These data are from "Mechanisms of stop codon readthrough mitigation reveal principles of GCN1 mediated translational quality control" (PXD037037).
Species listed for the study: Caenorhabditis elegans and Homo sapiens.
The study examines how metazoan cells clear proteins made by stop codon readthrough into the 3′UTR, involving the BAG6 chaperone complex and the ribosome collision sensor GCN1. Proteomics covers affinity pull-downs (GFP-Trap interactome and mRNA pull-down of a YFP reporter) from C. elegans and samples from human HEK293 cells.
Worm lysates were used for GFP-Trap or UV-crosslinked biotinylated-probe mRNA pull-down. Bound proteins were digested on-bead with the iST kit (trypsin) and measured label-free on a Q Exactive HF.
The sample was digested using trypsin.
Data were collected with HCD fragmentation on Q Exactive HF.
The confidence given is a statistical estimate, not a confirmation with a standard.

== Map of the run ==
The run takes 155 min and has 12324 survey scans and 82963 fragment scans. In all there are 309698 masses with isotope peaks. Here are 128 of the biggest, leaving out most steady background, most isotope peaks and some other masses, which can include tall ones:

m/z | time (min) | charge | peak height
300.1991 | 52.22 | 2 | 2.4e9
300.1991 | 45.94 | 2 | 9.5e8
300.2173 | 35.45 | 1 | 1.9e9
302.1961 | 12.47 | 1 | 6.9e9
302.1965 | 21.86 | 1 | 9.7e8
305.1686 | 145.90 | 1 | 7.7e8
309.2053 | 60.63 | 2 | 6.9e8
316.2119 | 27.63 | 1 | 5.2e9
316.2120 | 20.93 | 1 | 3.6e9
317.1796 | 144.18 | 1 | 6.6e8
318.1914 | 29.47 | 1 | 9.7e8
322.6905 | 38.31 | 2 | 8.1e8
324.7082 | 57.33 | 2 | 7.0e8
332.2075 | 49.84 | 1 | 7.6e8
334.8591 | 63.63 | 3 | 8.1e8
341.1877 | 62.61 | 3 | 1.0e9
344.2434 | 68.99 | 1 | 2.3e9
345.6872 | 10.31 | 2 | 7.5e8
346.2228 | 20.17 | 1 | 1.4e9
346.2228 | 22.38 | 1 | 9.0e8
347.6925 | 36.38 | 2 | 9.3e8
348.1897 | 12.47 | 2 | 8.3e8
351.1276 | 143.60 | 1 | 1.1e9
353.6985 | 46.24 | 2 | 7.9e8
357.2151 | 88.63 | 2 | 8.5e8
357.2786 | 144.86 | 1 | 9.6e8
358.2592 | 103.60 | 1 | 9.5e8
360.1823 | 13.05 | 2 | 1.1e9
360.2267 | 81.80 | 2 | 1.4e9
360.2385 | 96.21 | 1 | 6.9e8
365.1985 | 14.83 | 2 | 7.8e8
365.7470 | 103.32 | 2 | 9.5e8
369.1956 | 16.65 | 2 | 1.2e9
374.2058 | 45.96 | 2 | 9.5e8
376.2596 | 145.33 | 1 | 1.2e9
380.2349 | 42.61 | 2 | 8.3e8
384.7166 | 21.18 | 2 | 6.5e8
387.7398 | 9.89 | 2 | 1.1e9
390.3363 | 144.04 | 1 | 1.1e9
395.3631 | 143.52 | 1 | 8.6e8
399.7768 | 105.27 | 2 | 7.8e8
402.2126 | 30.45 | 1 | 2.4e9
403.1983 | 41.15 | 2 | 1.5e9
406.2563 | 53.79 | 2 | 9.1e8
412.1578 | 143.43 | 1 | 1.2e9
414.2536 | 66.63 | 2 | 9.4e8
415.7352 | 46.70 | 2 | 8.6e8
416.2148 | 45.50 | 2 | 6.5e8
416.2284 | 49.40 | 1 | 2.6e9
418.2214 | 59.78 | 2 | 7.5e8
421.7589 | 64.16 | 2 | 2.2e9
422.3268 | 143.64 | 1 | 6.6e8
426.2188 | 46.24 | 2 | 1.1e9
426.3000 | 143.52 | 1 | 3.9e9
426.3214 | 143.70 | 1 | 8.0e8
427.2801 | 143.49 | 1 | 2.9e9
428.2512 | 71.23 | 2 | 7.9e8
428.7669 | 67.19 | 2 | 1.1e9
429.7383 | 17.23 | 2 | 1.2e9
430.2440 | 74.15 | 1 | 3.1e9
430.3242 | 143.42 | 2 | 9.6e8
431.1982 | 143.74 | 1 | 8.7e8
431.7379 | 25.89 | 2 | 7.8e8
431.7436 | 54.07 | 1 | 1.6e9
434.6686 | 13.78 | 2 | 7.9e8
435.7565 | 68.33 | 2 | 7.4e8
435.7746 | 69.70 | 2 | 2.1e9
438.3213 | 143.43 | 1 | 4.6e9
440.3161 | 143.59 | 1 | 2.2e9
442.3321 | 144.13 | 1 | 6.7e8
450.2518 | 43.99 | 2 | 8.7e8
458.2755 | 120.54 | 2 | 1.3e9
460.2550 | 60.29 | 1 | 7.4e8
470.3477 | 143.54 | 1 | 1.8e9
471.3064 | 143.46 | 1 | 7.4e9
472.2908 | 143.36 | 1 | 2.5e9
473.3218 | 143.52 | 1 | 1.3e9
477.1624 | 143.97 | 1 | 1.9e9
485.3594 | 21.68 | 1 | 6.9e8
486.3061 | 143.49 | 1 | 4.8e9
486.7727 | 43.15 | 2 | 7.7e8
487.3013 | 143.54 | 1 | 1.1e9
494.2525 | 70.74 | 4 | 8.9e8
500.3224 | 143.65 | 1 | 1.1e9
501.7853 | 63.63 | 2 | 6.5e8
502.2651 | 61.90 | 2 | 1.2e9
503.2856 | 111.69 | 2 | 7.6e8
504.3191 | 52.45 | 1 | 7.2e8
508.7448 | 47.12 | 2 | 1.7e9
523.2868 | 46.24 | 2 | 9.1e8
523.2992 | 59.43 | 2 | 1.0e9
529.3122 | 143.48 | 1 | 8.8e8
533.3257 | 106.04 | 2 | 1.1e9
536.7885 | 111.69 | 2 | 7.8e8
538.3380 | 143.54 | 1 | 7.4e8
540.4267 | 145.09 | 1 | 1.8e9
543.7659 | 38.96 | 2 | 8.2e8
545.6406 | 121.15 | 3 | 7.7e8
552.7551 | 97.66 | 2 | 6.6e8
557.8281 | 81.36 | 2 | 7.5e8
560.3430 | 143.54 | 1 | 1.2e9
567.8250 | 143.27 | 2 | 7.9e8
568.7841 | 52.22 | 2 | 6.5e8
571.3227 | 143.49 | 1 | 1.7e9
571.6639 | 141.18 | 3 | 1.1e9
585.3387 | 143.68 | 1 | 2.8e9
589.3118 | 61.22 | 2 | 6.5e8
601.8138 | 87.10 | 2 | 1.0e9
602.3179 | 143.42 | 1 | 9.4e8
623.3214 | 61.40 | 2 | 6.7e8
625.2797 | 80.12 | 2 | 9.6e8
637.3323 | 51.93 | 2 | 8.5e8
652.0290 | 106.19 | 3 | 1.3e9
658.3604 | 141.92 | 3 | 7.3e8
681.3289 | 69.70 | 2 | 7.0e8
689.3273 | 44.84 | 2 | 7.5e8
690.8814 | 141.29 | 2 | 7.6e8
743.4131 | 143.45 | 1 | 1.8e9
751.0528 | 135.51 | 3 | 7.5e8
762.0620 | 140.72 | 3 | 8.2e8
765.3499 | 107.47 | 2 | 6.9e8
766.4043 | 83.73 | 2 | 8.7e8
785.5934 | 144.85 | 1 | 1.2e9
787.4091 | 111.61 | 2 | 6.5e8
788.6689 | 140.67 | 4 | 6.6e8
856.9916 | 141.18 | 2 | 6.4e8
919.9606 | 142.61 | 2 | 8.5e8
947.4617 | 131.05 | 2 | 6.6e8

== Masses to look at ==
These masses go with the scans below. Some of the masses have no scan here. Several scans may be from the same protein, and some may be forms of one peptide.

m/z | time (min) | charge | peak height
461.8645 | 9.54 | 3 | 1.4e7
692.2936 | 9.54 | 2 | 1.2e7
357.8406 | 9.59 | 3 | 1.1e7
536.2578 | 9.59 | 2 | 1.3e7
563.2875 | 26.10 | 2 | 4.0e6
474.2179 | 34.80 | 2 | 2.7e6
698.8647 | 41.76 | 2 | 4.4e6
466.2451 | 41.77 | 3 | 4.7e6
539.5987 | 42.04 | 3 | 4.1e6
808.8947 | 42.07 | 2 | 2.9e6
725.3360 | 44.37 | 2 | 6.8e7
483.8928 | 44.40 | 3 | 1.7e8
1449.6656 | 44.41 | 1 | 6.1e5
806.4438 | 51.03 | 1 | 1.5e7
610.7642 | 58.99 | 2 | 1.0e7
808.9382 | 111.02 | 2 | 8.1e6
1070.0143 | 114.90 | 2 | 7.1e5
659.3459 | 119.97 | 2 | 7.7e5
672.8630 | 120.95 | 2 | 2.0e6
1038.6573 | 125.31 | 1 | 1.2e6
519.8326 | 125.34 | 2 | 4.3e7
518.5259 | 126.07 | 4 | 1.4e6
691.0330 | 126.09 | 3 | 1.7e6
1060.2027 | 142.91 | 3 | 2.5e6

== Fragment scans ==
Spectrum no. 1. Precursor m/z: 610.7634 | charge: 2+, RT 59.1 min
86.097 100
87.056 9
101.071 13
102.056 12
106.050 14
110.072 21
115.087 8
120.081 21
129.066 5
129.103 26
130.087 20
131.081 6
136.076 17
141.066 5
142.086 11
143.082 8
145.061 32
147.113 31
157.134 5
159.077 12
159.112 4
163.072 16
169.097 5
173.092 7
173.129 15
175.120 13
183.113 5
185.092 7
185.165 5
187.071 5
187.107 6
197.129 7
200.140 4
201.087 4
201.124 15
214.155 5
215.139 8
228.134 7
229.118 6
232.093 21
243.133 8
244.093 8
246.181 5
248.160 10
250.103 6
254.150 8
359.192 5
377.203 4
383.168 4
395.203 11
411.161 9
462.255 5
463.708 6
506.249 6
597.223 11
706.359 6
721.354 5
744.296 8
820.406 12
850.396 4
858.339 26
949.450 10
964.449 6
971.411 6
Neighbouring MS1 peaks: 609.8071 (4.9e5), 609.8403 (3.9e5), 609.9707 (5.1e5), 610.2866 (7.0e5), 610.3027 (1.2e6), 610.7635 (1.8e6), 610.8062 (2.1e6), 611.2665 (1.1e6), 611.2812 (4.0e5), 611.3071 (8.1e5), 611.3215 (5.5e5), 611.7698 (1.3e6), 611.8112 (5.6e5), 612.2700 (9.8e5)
Assigned peaks: imm. L/I = 86.097 | imm. N = 87.056 | imm. E = 102.056 | y1 = 106.050 | imm. H = 110.072 | imm. F = 120.081 | y2-H2O = 145.061 | a2 = 159.077 | y2 = 163.072 | LS-CO internal = 173.129 | LS-H2O internal = 183.113 | b2 = 187.071 | NL-CO internal = 200.140 | LS internal = 201.124 | NL internal = 228.134 | y3-H2O = 232.093 | y3 = 250.103 | a4 = 383.168 | b4 = 411.161 | b6 = 597.223 | b7 = 744.296 | b8 = 858.339 | b9 = 971.411
Plausible peptides: {"ADSHGEFNLSGS": "confident"}
Protein: Transthyretin-like protein 2 (ttr-2, P34500)

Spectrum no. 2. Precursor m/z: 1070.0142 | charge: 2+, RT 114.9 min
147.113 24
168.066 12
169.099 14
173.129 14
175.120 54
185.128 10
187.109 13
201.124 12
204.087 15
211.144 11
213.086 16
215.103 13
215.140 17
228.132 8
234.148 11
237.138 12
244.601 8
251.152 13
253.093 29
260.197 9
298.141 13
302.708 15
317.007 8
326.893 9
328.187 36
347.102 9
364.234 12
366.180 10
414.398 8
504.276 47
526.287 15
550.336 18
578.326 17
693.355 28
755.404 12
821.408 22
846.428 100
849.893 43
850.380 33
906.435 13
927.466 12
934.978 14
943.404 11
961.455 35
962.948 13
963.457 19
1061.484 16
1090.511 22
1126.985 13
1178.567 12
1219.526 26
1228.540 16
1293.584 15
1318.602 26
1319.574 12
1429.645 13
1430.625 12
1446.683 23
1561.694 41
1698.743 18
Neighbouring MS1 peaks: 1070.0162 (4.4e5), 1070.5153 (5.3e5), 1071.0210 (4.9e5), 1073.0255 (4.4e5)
Assigned peaks: SL-CO internal = 173.129 | y1 = 175.120 | a2 = 187.109 | SL internal = 201.124 | b2 = 215.103 | QV internal = 228.132 | LH internal = 251.152 | HD internal = 253.093 | b3 = 328.187 | ILH internal = 364.234 | y4 = 504.276 | a5 = 550.336 | b5 = 578.326 | b6 = 693.355 | b7 = 821.408 | y8 = 846.428 | y15 2+ = 849.893 | y16 2+ = 906.435 | y9 = 961.455 | y17 2+ = 962.948 | y17 2+ M+1 = 963.457 | parent-NH3 2+ = 1061.484 | y10 = 1090.511 | b10 = 1178.567 | y11 = 1219.526 | b11 = 1293.584 | y12 = 1318.602 | y13-NH3 = 1429.645 | y13 = 1446.683 | y14 = 1561.694 | y15 = 1698.743
Plausible peptides: {"VDILHDQVEEN[Deamidated]GGLDSLER": "confident"}
Protein: Importin subunit alpha-2 (ima-2, P91276)

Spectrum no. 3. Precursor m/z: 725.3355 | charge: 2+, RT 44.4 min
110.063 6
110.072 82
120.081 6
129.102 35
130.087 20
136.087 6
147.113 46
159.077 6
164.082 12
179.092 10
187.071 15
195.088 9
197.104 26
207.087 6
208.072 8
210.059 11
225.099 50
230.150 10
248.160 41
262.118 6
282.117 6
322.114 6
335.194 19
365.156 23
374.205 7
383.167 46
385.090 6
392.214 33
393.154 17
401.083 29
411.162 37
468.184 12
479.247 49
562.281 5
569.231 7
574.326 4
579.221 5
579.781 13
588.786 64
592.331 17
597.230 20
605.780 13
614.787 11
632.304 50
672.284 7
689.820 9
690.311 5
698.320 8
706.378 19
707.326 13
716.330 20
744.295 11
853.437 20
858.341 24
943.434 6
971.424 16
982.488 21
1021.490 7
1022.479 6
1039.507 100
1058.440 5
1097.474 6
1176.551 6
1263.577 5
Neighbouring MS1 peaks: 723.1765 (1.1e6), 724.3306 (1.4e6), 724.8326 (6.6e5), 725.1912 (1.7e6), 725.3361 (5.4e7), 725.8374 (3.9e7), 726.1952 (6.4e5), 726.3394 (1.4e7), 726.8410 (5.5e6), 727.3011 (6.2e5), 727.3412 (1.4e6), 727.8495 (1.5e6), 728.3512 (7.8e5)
Against scan 1, this peptide measures about 229.14 Da heavier. Recurring here: that scan's b2, b4, b6, b7, b8 and b9. Shifted by that mass: that scan's y1 to 335.194 (y3 here), y2 to 392.214 (y4 here), y3 to 479.247 (y5 here).
Assigned peaks: imm. H = 110.072 | imm. F = 120.081 | y1-H2O = 129.102 | y1-NH3 = 130.087 | y1 = 147.113 | a2 = 159.077 | b2 = 187.071 | HG internal = 195.088 | SH-CO internal = 197.104 | SH-H2O internal = 207.087 | SH internal = 225.099 | y2-H2O = 230.150 | y2 = 248.160 | FN internal = 262.118 | SHG internal = 282.117 | y3 = 335.194 | y4-H2O = 374.205 | a4 = 383.167 | y4 = 392.214 | b4-H2O = 393.154 | b4 = 411.162 | b5 = 468.184 | y5 = 479.247 | a6 = 569.231 | y6-H2O = 574.326 | b6-H2O = 579.221 | y11-H2O 2+ = 579.781 | y11 2+ = 588.786 | y6 = 592.331 | b6 = 597.230 | y12 2+ = 632.304 | y13 2+ = 689.820 | y7 = 706.378 | parent-H2O 2+ = 716.330 | b7 = 744.295 | y8 = 853.437 | b8 = 858.341 | a9 = 943.434 | b9 = 971.424 | y9 = 982.488 | y10-H2O = 1021.490 | y10-NH3 = 1022.479 | y10 = 1039.507 | b11-H2O = 1097.474 | y11 = 1176.551
Plausible peptides: {"ADSHGEFNLSGSTK": "confident"}
Protein: Transthyretin-like protein 2 (ttr-2, P34500)

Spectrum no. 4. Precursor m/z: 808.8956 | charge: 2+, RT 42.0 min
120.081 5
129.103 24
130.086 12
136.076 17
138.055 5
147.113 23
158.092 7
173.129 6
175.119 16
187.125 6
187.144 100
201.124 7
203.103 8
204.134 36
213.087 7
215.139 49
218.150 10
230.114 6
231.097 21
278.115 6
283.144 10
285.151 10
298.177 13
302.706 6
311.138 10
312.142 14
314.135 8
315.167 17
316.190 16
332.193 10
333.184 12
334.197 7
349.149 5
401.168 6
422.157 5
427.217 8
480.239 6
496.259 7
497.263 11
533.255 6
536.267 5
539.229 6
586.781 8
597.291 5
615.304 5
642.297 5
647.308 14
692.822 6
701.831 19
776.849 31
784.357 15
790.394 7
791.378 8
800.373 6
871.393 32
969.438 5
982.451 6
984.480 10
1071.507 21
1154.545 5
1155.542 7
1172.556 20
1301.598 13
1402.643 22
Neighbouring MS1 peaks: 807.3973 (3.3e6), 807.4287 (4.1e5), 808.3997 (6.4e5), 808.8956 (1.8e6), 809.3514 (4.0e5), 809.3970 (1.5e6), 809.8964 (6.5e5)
Assigned peaks: y1-H2O = 129.103 | y1-NH3 = 130.086 | y1 = 147.113 | SL-CO internal = 173.129 | a2 = 187.144 | SL internal = 201.124 | TE-CO internal = 203.103 | y2 = 204.134 | TE-H2O internal = 213.087 | b2 = 215.139 | TE internal = 231.097 | b3-H2O = 298.177 | y3-H2O = 315.167 | b3 = 316.190 | b4-H2O = 427.217 | y5 = 533.255 | y11 2+ = 586.781 | b6-H2O = 615.304 | y12-H2O 2+ = 642.297 | y6 = 647.308 | y13-H2O 2+ = 692.822 | y13 2+ = 701.831 | y7 = 784.357 | parent-NH3 2+ = 800.373 | y8 = 871.393 | y9 = 984.480 | y10 = 1071.507 | y11-H2O = 1154.545 | y11-H2O M+1 = 1155.542 | y11 = 1172.556 | y12 = 1301.598 | y13 = 1402.643
Plausible peptides: {"TLTETSLSHNAEEGK": "confident"}
Protein: Importin subunit alpha-2 (ima-2, P91276)

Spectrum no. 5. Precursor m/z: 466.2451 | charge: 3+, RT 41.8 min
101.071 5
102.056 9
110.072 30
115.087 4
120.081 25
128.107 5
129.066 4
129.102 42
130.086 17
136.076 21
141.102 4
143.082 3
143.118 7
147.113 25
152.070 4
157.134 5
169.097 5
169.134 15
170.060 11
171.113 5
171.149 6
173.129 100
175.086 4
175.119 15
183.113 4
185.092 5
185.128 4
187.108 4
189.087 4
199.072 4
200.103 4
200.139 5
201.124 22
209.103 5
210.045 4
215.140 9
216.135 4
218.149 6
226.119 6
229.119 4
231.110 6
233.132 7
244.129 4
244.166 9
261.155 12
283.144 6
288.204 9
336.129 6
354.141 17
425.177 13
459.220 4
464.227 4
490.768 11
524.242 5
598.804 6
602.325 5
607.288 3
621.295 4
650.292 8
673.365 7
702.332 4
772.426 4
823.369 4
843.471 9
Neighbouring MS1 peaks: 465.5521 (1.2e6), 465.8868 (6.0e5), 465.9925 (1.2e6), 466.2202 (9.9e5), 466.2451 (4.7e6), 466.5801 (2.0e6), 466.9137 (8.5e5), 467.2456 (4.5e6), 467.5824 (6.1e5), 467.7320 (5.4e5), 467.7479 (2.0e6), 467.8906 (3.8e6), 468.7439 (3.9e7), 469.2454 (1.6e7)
Assigned peaks: imm. E = 102.056 | imm. H = 110.072 | y1-H2O = 129.102 | y1-NH3 = 130.086 | AV-CO internal = 143.118 | y1 = 147.113 | AV internal = 171.113 | a2 = 173.129 | b2-H2O = 183.113 | b2 = 201.124 | HA internal = 209.103 | y2-NH3 = 244.129 | y2 = 261.155 | SEH-H2O internal = 336.129 | SEH internal = 354.141 | SEHA internal = 425.177 | y9 2+ = 490.768 | y11 2+ = 598.804 | y5 = 602.325 | b6-H2O = 607.288 | y6 = 673.365 | y7 = 772.426 | y8 = 843.471
Plausible peptides: {"SLSEHAVANNLNK": "confident"}
Protein: Acetyl-CoA hydrolase (acer-1, Q18599)

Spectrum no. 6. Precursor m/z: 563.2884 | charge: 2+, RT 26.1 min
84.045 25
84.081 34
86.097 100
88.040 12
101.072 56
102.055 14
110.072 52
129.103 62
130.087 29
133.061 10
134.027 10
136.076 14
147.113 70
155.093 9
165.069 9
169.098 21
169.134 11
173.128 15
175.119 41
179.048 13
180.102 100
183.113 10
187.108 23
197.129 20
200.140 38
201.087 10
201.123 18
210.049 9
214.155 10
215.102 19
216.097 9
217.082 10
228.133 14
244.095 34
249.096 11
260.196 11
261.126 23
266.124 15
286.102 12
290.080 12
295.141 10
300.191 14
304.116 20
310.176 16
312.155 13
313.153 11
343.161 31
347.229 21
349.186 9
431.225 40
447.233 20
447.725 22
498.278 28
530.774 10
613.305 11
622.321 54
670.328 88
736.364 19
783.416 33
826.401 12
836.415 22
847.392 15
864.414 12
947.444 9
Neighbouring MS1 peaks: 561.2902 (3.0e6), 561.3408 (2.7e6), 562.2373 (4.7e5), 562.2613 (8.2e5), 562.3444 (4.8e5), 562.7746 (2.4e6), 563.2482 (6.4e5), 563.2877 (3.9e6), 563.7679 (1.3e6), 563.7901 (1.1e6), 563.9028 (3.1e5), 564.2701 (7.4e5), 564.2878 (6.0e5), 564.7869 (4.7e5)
Assigned peaks: imm. Q-NH3 = 84.045 | imm. L/I = 86.097 | imm. D = 88.040 | imm. Q = 101.072 | imm. H = 110.072 | y1 = 175.119 | a2 = 187.108 | b2 = 215.102 | b3 = 343.161 | y8-H2O 2+ = 447.233 | y8-NH3 2+ = 447.725 | y4 = 498.278 | y5 = 613.305 | y6 = 670.328 | y7 = 783.416
Plausible peptides: {"VDQLGDSHVR": "confident"}
Protein: Importin subunit alpha-2 (ima-2, P91276)

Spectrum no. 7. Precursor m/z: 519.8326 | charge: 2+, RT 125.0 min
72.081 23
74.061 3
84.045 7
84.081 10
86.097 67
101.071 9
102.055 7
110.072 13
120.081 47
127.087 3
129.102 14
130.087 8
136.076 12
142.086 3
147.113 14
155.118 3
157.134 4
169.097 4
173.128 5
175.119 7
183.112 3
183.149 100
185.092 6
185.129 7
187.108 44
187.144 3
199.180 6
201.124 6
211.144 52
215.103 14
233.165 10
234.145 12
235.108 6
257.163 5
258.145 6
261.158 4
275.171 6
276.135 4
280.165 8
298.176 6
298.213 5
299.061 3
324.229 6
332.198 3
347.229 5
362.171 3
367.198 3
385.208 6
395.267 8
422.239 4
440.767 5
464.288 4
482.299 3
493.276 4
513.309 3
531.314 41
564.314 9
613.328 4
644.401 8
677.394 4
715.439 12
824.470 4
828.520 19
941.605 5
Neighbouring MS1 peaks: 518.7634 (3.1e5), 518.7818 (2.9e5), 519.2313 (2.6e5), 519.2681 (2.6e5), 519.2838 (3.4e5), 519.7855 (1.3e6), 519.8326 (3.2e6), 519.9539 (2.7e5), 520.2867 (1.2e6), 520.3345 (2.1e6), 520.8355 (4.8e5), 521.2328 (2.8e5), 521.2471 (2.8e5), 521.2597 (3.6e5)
Assigned peaks: imm. K-NH3 = 84.081 | imm. L/I = 86.097 | y1-H2O = 129.102 | y1-NH3 = 130.087 | y1 = 147.113 | IA-CO internal = 157.134 | SI-CO internal = 173.128 | SI-H2O internal = 183.112 | a2 = 183.149 | PS internal = 185.092 | IA internal = 185.129 | SI internal = 201.124 | b2 = 211.144 | y2 = 234.145 | LPS-H2O internal = 280.165 | LPS internal = 298.176 | IIA internal = 298.213 | b3 = 324.229 | y3 = 347.229 | PSIS internal = 385.208 | b4 = 395.267 | y5-H2O = 513.309 | y5 = 531.314 | y6 = 644.401 | y7 = 715.439 | y8 = 828.520 | y9 = 941.605
Plausible peptides: {"PIIALPSISK": "confident"}
Protein: Acetyl-CoA hydrolase (acer-1, Q18599)

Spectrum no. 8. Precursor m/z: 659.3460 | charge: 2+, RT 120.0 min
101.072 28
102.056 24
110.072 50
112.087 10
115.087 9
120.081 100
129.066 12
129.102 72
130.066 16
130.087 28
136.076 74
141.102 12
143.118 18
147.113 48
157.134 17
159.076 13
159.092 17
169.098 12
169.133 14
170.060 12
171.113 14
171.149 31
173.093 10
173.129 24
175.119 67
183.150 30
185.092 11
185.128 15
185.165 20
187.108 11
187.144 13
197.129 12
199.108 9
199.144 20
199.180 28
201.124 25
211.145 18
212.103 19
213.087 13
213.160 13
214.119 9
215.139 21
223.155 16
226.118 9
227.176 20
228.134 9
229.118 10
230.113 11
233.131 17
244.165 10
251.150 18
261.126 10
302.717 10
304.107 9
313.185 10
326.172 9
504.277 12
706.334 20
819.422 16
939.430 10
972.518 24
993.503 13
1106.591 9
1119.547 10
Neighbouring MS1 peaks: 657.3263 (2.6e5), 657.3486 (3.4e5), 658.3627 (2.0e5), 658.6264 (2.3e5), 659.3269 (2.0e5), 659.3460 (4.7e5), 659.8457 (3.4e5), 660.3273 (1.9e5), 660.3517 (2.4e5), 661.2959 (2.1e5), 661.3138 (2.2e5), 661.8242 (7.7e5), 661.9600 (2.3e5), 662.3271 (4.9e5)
Assigned peaks: imm. E = 102.056 | imm. R-NH3 = 112.087 | imm. W = 159.092 | a2 = 171.149 | y1 = 175.119 | b2 = 199.144 | b3 = 313.185 | y4 = 504.277 | y6 = 706.334 | y7 = 819.422 | y9 = 1119.547
Plausible peptides: {"VVNWISDISER": "confident"}
Protein: Malonyl-CoA decarboxylase, mitochondrial (mlcd-1, Q20048)

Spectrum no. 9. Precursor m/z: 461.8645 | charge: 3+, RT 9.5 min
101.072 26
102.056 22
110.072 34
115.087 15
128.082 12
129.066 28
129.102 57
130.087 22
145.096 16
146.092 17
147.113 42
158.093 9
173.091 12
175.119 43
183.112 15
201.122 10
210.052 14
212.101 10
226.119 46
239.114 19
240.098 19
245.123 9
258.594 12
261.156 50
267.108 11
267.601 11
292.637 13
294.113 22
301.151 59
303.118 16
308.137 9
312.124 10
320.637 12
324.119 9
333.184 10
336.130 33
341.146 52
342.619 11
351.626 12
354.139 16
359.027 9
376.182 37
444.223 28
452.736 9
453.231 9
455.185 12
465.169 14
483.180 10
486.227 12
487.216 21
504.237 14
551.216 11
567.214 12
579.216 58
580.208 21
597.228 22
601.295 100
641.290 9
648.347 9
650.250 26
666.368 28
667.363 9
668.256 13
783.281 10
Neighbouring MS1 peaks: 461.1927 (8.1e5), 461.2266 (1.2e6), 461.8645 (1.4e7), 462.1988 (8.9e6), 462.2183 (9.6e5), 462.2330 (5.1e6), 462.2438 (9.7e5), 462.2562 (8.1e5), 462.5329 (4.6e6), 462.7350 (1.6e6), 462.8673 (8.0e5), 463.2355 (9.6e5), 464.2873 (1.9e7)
Assigned peaks: imm. Q = 101.072 | a1 = 102.056 | imm. H = 110.072 | y1-H2O = 129.102 | y1-NH3 = 130.087 | y1 = 147.113 | PQ internal = 226.119 | HE-CO internal = 239.114 | y2 = 261.156 | HE internal = 267.108 | y5-NH3 2+ = 292.637 | y5 2+ = 301.151 | b3-H2O = 336.130 | DPQ internal = 341.146 | b3 = 354.139 | y3 = 376.182 | a4 = 455.185 | b4-H2O = 465.169 | b4 = 483.180 | y4-H2O = 486.227 | y4-NH3 = 487.216 | y4 = 504.237 | b5-H2O = 579.216 | b5-NH3 = 580.208 | b5 = 597.228 | y5 = 601.295 | b6-H2O = 650.250 | b6 = 668.256 | b7 = 783.281
Plausible peptides: {"ESHENADPQDNK": "confident"}
Protein: Importin subunit alpha-2 (ima-2, P91276)

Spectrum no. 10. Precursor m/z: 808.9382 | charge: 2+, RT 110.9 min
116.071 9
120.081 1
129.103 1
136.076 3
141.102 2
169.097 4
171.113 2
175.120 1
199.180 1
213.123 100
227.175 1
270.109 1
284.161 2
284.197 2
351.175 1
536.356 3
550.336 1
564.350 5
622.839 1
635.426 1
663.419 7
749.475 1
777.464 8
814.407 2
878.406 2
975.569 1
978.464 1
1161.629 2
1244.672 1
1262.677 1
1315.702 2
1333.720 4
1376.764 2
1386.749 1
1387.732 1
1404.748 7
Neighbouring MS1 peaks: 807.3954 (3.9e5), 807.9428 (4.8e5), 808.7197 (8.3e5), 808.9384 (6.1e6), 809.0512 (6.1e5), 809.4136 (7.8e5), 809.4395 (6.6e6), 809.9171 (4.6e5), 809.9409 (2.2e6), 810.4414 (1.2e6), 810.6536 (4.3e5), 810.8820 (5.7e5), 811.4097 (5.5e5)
Assigned peaks: y1 = 116.071 | AP-CO internal = 141.102 | AP internal = 169.097 | a2 = 199.180 | y2 = 213.123 | b2 = 227.175 | y3 = 284.161 | HVN internal = 351.175 | a5 = 536.356 | b5 = 564.350 | b12-H2O 2+ = 622.839 | a6 = 635.426 | b6 = 663.419 | b7 = 777.464 | b9 = 975.569 | b11 = 1161.629 | b12-H2O = 1244.672 | b12 = 1262.677 | b13-H2O = 1315.702 | b13 = 1333.720 | a14 = 1376.764 | b14-H2O = 1386.749 | b14-NH3 = 1387.732 | b14 = 1404.748
Plausible peptides: {"ILSLHVNPTGETAAPP": "confident"}
Protein: Nematode cuticle collagen N-terminal domain-containing protein (col-184, Q19470)

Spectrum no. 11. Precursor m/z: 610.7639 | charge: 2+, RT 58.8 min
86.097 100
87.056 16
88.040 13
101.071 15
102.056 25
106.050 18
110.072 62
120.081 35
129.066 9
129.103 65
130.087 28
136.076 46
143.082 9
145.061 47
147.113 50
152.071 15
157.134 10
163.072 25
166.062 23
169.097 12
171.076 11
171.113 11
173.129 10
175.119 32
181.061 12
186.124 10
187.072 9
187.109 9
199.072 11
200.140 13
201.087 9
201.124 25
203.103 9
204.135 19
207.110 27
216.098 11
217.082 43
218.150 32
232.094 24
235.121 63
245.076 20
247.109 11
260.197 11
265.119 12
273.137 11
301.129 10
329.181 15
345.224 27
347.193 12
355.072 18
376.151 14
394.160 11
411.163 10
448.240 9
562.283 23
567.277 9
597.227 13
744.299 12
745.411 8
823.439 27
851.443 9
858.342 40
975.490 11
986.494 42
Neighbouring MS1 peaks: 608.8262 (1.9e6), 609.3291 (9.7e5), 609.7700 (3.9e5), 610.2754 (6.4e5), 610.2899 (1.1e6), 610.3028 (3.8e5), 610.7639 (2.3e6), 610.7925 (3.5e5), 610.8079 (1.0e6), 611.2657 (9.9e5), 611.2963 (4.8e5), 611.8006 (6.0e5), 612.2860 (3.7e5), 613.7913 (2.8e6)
Same precursor as scan 1 and at about the same time. Recurring here: scan 1's b2, b4, b6, b7, b8, y1 and y2.
Assigned peaks: imm. L/I = 86.097 | imm. N = 87.056 | y1-H2O = 88.040 | imm. E = 102.056 | y1 = 106.050 | imm. H = 110.072 | imm. F = 120.081 | y2-H2O = 145.061 | y2 = 163.072 | b2 = 187.072 | y3-H2O = 232.094 | b4 = 411.163 | b6 = 597.227 | b7 = 744.299 | b8 = 858.342
Plausible peptides: {"ADSHGEFNLSGS": "confident"}
Protein: Transthyretin-like protein 2 (ttr-2, P34500)

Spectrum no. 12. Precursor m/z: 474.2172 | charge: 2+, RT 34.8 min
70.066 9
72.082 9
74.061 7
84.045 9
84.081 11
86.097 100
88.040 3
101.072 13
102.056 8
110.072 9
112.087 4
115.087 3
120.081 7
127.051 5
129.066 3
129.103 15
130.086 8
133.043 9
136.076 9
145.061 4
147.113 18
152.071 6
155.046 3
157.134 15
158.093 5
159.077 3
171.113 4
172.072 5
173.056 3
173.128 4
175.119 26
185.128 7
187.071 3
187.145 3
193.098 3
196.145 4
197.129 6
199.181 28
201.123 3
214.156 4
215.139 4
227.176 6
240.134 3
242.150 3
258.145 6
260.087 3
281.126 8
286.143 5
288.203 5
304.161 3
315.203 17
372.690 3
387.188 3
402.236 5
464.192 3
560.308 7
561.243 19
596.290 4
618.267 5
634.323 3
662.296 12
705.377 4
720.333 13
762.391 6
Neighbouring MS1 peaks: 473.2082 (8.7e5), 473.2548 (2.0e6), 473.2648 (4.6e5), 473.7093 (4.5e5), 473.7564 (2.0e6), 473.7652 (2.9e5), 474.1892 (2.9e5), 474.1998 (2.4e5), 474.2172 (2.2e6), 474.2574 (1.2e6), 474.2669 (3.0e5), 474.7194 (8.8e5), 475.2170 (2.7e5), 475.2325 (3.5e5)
Assigned peaks: imm. P = 70.066 | imm. T = 74.061 | imm. L/I = 86.097 | a1 = 88.040 | imm. R-NH3 = 112.087 | imm. C(cam) = 133.043 | a2 = 145.061 | b2-H2O = 155.046 | y1-NH3 = 158.093 | b2 = 173.056 | y1 = 175.119 | a3 = 258.145 | y4 2+ = 281.126 | b3 = 286.143 | y2 = 304.161 | b4 = 387.188 | y3 = 464.192 | y4 = 561.243 | y5 = 662.296
Plausible peptides: {"DGITPC[Carbamidomethyl]Q[Deamidated]R": "confident"}
Protein: Transthyretin-like protein 2 (ttr-2, P34500) (or a close relative)

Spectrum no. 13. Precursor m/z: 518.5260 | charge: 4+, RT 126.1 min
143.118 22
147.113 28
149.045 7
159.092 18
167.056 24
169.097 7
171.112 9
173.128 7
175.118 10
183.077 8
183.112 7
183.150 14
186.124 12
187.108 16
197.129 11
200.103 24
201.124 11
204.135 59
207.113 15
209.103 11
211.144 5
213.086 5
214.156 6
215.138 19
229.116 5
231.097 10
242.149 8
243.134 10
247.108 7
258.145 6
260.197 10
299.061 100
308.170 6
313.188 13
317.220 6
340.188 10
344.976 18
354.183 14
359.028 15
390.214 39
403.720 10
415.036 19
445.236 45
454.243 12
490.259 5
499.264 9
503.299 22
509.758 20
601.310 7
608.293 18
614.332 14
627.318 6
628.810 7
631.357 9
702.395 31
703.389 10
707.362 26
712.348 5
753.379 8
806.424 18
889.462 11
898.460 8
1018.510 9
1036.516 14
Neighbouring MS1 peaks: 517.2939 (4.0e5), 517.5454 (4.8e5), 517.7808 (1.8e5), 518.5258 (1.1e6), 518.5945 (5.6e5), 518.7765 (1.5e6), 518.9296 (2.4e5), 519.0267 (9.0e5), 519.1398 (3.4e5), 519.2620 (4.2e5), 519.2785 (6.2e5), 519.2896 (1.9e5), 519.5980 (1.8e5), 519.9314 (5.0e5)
Assigned peaks: GI-CO internal = 143.118 | y1 = 147.113 | imm. W = 159.092 | GI internal = 171.112 | VT-CO internal = 173.128 | VT-H2O internal = 183.112 | y2-H2O = 186.124 | y2-NH3 = 187.108 | AQ internal = 200.103 | VT internal = 201.124 | y2 = 204.135 | b2 = 209.103 | TE-H2O internal = 213.086 | QL-CO internal = 214.156 | TE internal = 231.097 | QL internal = 242.149 | b3 = 308.170 | IAQ internal = 313.188 | b6 2+ = 354.183 | y3 = 390.214 | b7 2+ = 403.720 | b4 = 445.236 | b8 2+ = 454.243 | VHYV internal = 499.264 | y4 = 503.299 | b9-H2O 2+ = 509.758 | b5 = 608.293 | y5-NH3 = 614.332 | b11 2+ = 628.810 | y5 = 631.357 | y6 = 702.395 | b6 = 707.362 | b7 = 806.424 | b8-H2O = 889.462 | b9-H2O = 1018.510 | b9 = 1036.516
Plausible peptides: {"AHVHYVVTEYGIAQLWGK": "confident"}
Protein: Acetyl-CoA hydrolase (acer-1, Q18599)

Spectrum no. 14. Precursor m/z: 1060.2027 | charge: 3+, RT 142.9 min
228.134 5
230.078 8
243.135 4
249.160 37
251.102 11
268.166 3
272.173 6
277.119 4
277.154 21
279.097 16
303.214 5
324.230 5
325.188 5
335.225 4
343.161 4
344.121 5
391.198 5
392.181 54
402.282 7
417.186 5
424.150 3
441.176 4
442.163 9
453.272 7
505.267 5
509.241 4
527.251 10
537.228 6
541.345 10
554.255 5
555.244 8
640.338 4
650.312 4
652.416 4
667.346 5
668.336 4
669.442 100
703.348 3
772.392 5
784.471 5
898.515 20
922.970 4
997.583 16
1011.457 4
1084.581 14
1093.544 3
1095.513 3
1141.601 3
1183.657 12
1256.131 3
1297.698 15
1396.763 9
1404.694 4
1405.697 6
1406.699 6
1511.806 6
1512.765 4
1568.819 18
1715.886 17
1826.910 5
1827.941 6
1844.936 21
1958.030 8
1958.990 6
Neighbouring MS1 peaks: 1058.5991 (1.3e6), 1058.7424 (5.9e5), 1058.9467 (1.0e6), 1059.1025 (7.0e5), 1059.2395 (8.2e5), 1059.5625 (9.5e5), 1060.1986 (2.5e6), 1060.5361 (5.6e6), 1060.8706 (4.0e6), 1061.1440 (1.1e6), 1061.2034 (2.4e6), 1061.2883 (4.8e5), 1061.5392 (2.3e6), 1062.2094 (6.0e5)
Assigned peaks: LN internal = 228.134 | ND internal = 230.078 | IE internal = 243.135 | a2 = 249.160 | YD-CO internal = 251.102 | PAV internal = 268.166 | EF internal = 277.119 | b2 = 277.154 | YD internal = 279.097 | y2 = 303.214 | PLI internal = 324.230 | NPL internal = 325.188 | y6 2+ = 335.225 | LND internal = 343.161 | NDN internal = 344.121 | YLN internal = 391.198 | b3 = 392.181 | y3 = 402.282 | NDNP internal = 441.176 | YDY internal = 442.163 | PLIE internal = 453.272 | a4 = 527.251 | b4-H2O = 537.228 | b4 = 555.244 | a5 = 640.338 | b5-H2O = 650.312 | y6-NH3 = 652.416 | b5 = 668.336 | y6 = 669.442 | y7 = 784.471 | y8 = 898.515 | y16 2+ = 922.970 | y9 = 997.583 | b8 = 1011.457 | y19 2+ = 1084.581 | y20 2+ = 1141.601 | y10 = 1183.657 | y22 2+ = 1256.131 | y11 = 1297.698 | y12 = 1396.763 | y13 = 1511.806 | y14 = 1568.819 | y15 = 1715.886 | y16-H2O = 1826.910 | y16 = 1844.936 | y17 = 1958.030
Plausible peptides: {"LYDYLNDNPLIEFGDVNWVNDPAVVRK": "confident"}
Protein: Acetyl-CoA hydrolase (acer-1, Q18599)

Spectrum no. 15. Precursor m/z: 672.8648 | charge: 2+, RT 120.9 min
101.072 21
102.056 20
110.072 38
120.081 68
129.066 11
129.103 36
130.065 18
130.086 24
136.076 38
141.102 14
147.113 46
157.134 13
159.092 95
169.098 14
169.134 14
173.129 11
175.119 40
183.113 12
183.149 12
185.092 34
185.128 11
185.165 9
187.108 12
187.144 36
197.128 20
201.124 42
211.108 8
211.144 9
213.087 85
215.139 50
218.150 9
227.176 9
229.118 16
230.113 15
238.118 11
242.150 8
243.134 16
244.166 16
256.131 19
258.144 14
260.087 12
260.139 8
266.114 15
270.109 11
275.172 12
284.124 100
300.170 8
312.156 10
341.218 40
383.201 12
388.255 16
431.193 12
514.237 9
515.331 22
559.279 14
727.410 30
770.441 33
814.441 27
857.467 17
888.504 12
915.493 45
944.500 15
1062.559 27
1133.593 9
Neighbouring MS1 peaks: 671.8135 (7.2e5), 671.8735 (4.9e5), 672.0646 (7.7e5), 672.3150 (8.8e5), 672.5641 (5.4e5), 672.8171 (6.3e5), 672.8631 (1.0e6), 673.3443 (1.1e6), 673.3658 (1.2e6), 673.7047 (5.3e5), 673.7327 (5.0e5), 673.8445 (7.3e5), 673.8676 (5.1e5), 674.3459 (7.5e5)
Assigned peaks: imm. Q = 101.072 | y1-H2O = 129.103 | y1-NH3 = 130.086 | y1 = 147.113 | imm. W = 159.092 | a2 = 187.144 | b2-H2O = 197.128 | b2 = 215.139 | y2-NH3 = 258.144 | PGD internal = 270.109 | y2 = 275.172 | y3 = 388.255 | y7 = 770.441 | y8 = 857.467 | y9 = 944.500
Plausible peptides: {"LTWSSPGDILQK": "confident"}
Protein: Malonyl-CoA decarboxylase, mitochondrial (mlcd-1, Q20048)

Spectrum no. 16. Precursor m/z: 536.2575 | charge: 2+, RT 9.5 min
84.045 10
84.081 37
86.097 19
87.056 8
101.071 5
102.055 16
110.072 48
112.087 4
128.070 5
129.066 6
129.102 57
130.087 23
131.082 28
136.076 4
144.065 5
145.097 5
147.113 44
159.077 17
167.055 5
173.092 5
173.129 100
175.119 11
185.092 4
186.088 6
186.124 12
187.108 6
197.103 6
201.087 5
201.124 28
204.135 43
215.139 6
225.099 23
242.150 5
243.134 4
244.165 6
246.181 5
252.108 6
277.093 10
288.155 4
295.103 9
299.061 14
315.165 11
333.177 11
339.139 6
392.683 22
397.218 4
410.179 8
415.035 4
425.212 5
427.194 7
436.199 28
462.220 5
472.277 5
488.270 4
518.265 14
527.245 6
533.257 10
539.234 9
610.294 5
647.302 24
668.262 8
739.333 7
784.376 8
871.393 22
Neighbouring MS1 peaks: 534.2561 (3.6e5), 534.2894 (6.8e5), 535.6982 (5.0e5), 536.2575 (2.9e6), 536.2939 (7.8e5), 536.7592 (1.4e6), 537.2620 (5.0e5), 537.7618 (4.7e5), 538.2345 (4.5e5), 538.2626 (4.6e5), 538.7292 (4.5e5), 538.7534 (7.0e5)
Against scan 4, the neutral mass is about 545.28 Da lighter. The peaks in common include scan 4's y1, y2, y5, y6 and y8.
Assigned peaks: imm. E-H2O = 84.045 | imm. K-NH3 = 84.081 | imm. L/I = 86.097 | imm. N = 87.056 | imm. E = 102.055 | imm. H = 110.072 | y1-H2O = 129.102 | y1-NH3 = 130.087 | y1 = 147.113 | AE-CO internal = 173.092 | a2 = 173.129 | NA internal = 186.088 | y2-H2O = 186.124 | y2-NH3 = 187.108 | SH-CO internal = 197.103 | AE internal = 201.087 | b2 = 201.124 | y2 = 204.135 | SH internal = 225.099 | HN internal = 252.108 | b3 = 288.155 | y3-H2O = 315.165 | y3 = 333.177 | SHN internal = 339.139 | y7 2+ = 392.683 | a4 = 397.218 | SHNA internal = 410.179 | b4 = 425.212 | y8-H2O 2+ = 427.194 | y8 2+ = 436.199 | y4 = 462.220 | y5 = 533.257 | b6 = 610.294 | y6 = 647.302 | b7 = 739.333 | y8 = 871.393
Plausible peptides: {"SLSHNAEEGK": "confident"}
Protein: Importin subunit alpha-2 (ima-2, P91276)

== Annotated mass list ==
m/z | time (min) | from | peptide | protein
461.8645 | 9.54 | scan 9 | ESHENADPQDNK | ima-2
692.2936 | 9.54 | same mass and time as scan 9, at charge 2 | ESHENADPQDNK | ima-2
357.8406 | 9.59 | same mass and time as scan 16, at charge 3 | SLSHNAEEGK | ima-2
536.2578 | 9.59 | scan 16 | SLSHNAEEGK | ima-2
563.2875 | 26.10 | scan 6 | VDQLGDSHVR | ima-2
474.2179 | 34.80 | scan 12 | DGITPC[Carbamidomethyl]Q[Deamidated]R | ttr-2 (or a close relative)
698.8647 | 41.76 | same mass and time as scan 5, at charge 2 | SLSEHAVANNLNK | acer-1
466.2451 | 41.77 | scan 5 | SLSEHAVANNLNK | acer-1
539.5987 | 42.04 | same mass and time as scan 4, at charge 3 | TLTETSLSHNAEEGK | ima-2
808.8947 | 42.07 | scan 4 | TLTETSLSHNAEEGK | ima-2
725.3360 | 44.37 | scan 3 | ADSHGEFNLSGSTK | ttr-2
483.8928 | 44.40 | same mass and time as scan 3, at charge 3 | ADSHGEFNLSGSTK | ttr-2
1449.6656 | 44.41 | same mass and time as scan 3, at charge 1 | ADSHGEFNLSGSTK | ttr-2
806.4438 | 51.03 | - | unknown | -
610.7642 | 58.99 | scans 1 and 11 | ADSHGEFNLSGS | ttr-2
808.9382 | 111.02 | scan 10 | ILSLHVNPTGETAAPP | col-184
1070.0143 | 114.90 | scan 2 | VDILHDQVEEN[Deamidated]GGLDSLER | ima-2
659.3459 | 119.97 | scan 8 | VVNWISDISER | mlcd-1
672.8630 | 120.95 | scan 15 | LTWSSPGDILQK | mlcd-1
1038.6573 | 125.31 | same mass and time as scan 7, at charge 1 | PIIALPSISK | acer-1
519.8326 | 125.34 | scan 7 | PIIALPSISK | acer-1
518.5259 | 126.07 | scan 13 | AHVHYVVTEYGIAQLWGK | acer-1
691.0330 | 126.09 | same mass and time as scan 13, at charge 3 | AHVHYVVTEYGIAQLWGK | acer-1
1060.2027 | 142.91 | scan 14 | LYDYLNDNPLIEFGDVNWVNDPAVVRK | acer-1

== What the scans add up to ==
- Scans 1, 3, 11 and 12: 3 peptides of Transthyretin-like protein 2 (ttr-2, P34500). These scans cover residues 70-83 and 100-107 of its 148 residues. 1 of the peptides could also come from a close relative.
- Scans 2, 4, 6, 9 and 16: 5 peptides of Importin subunit alpha-2 (ima-2, P91276). These scans cover residues 2-16, 228-237, 469-487 and 517-528 of its 531 residues.
- Scans 5, 7, 13 and 14: 4 peptides of Acetyl-CoA hydrolase (acer-1, Q18599). These scans cover residues 71-83, 310-336, 388-397 and 418-435 of its 471 residues.
- Scans 8 and 15: 2 peptides of Malonyl-CoA decarboxylase, mitochondrial (mlcd-1, Q20048). These scans cover residues 160-171 and 314-324 of its 442 residues.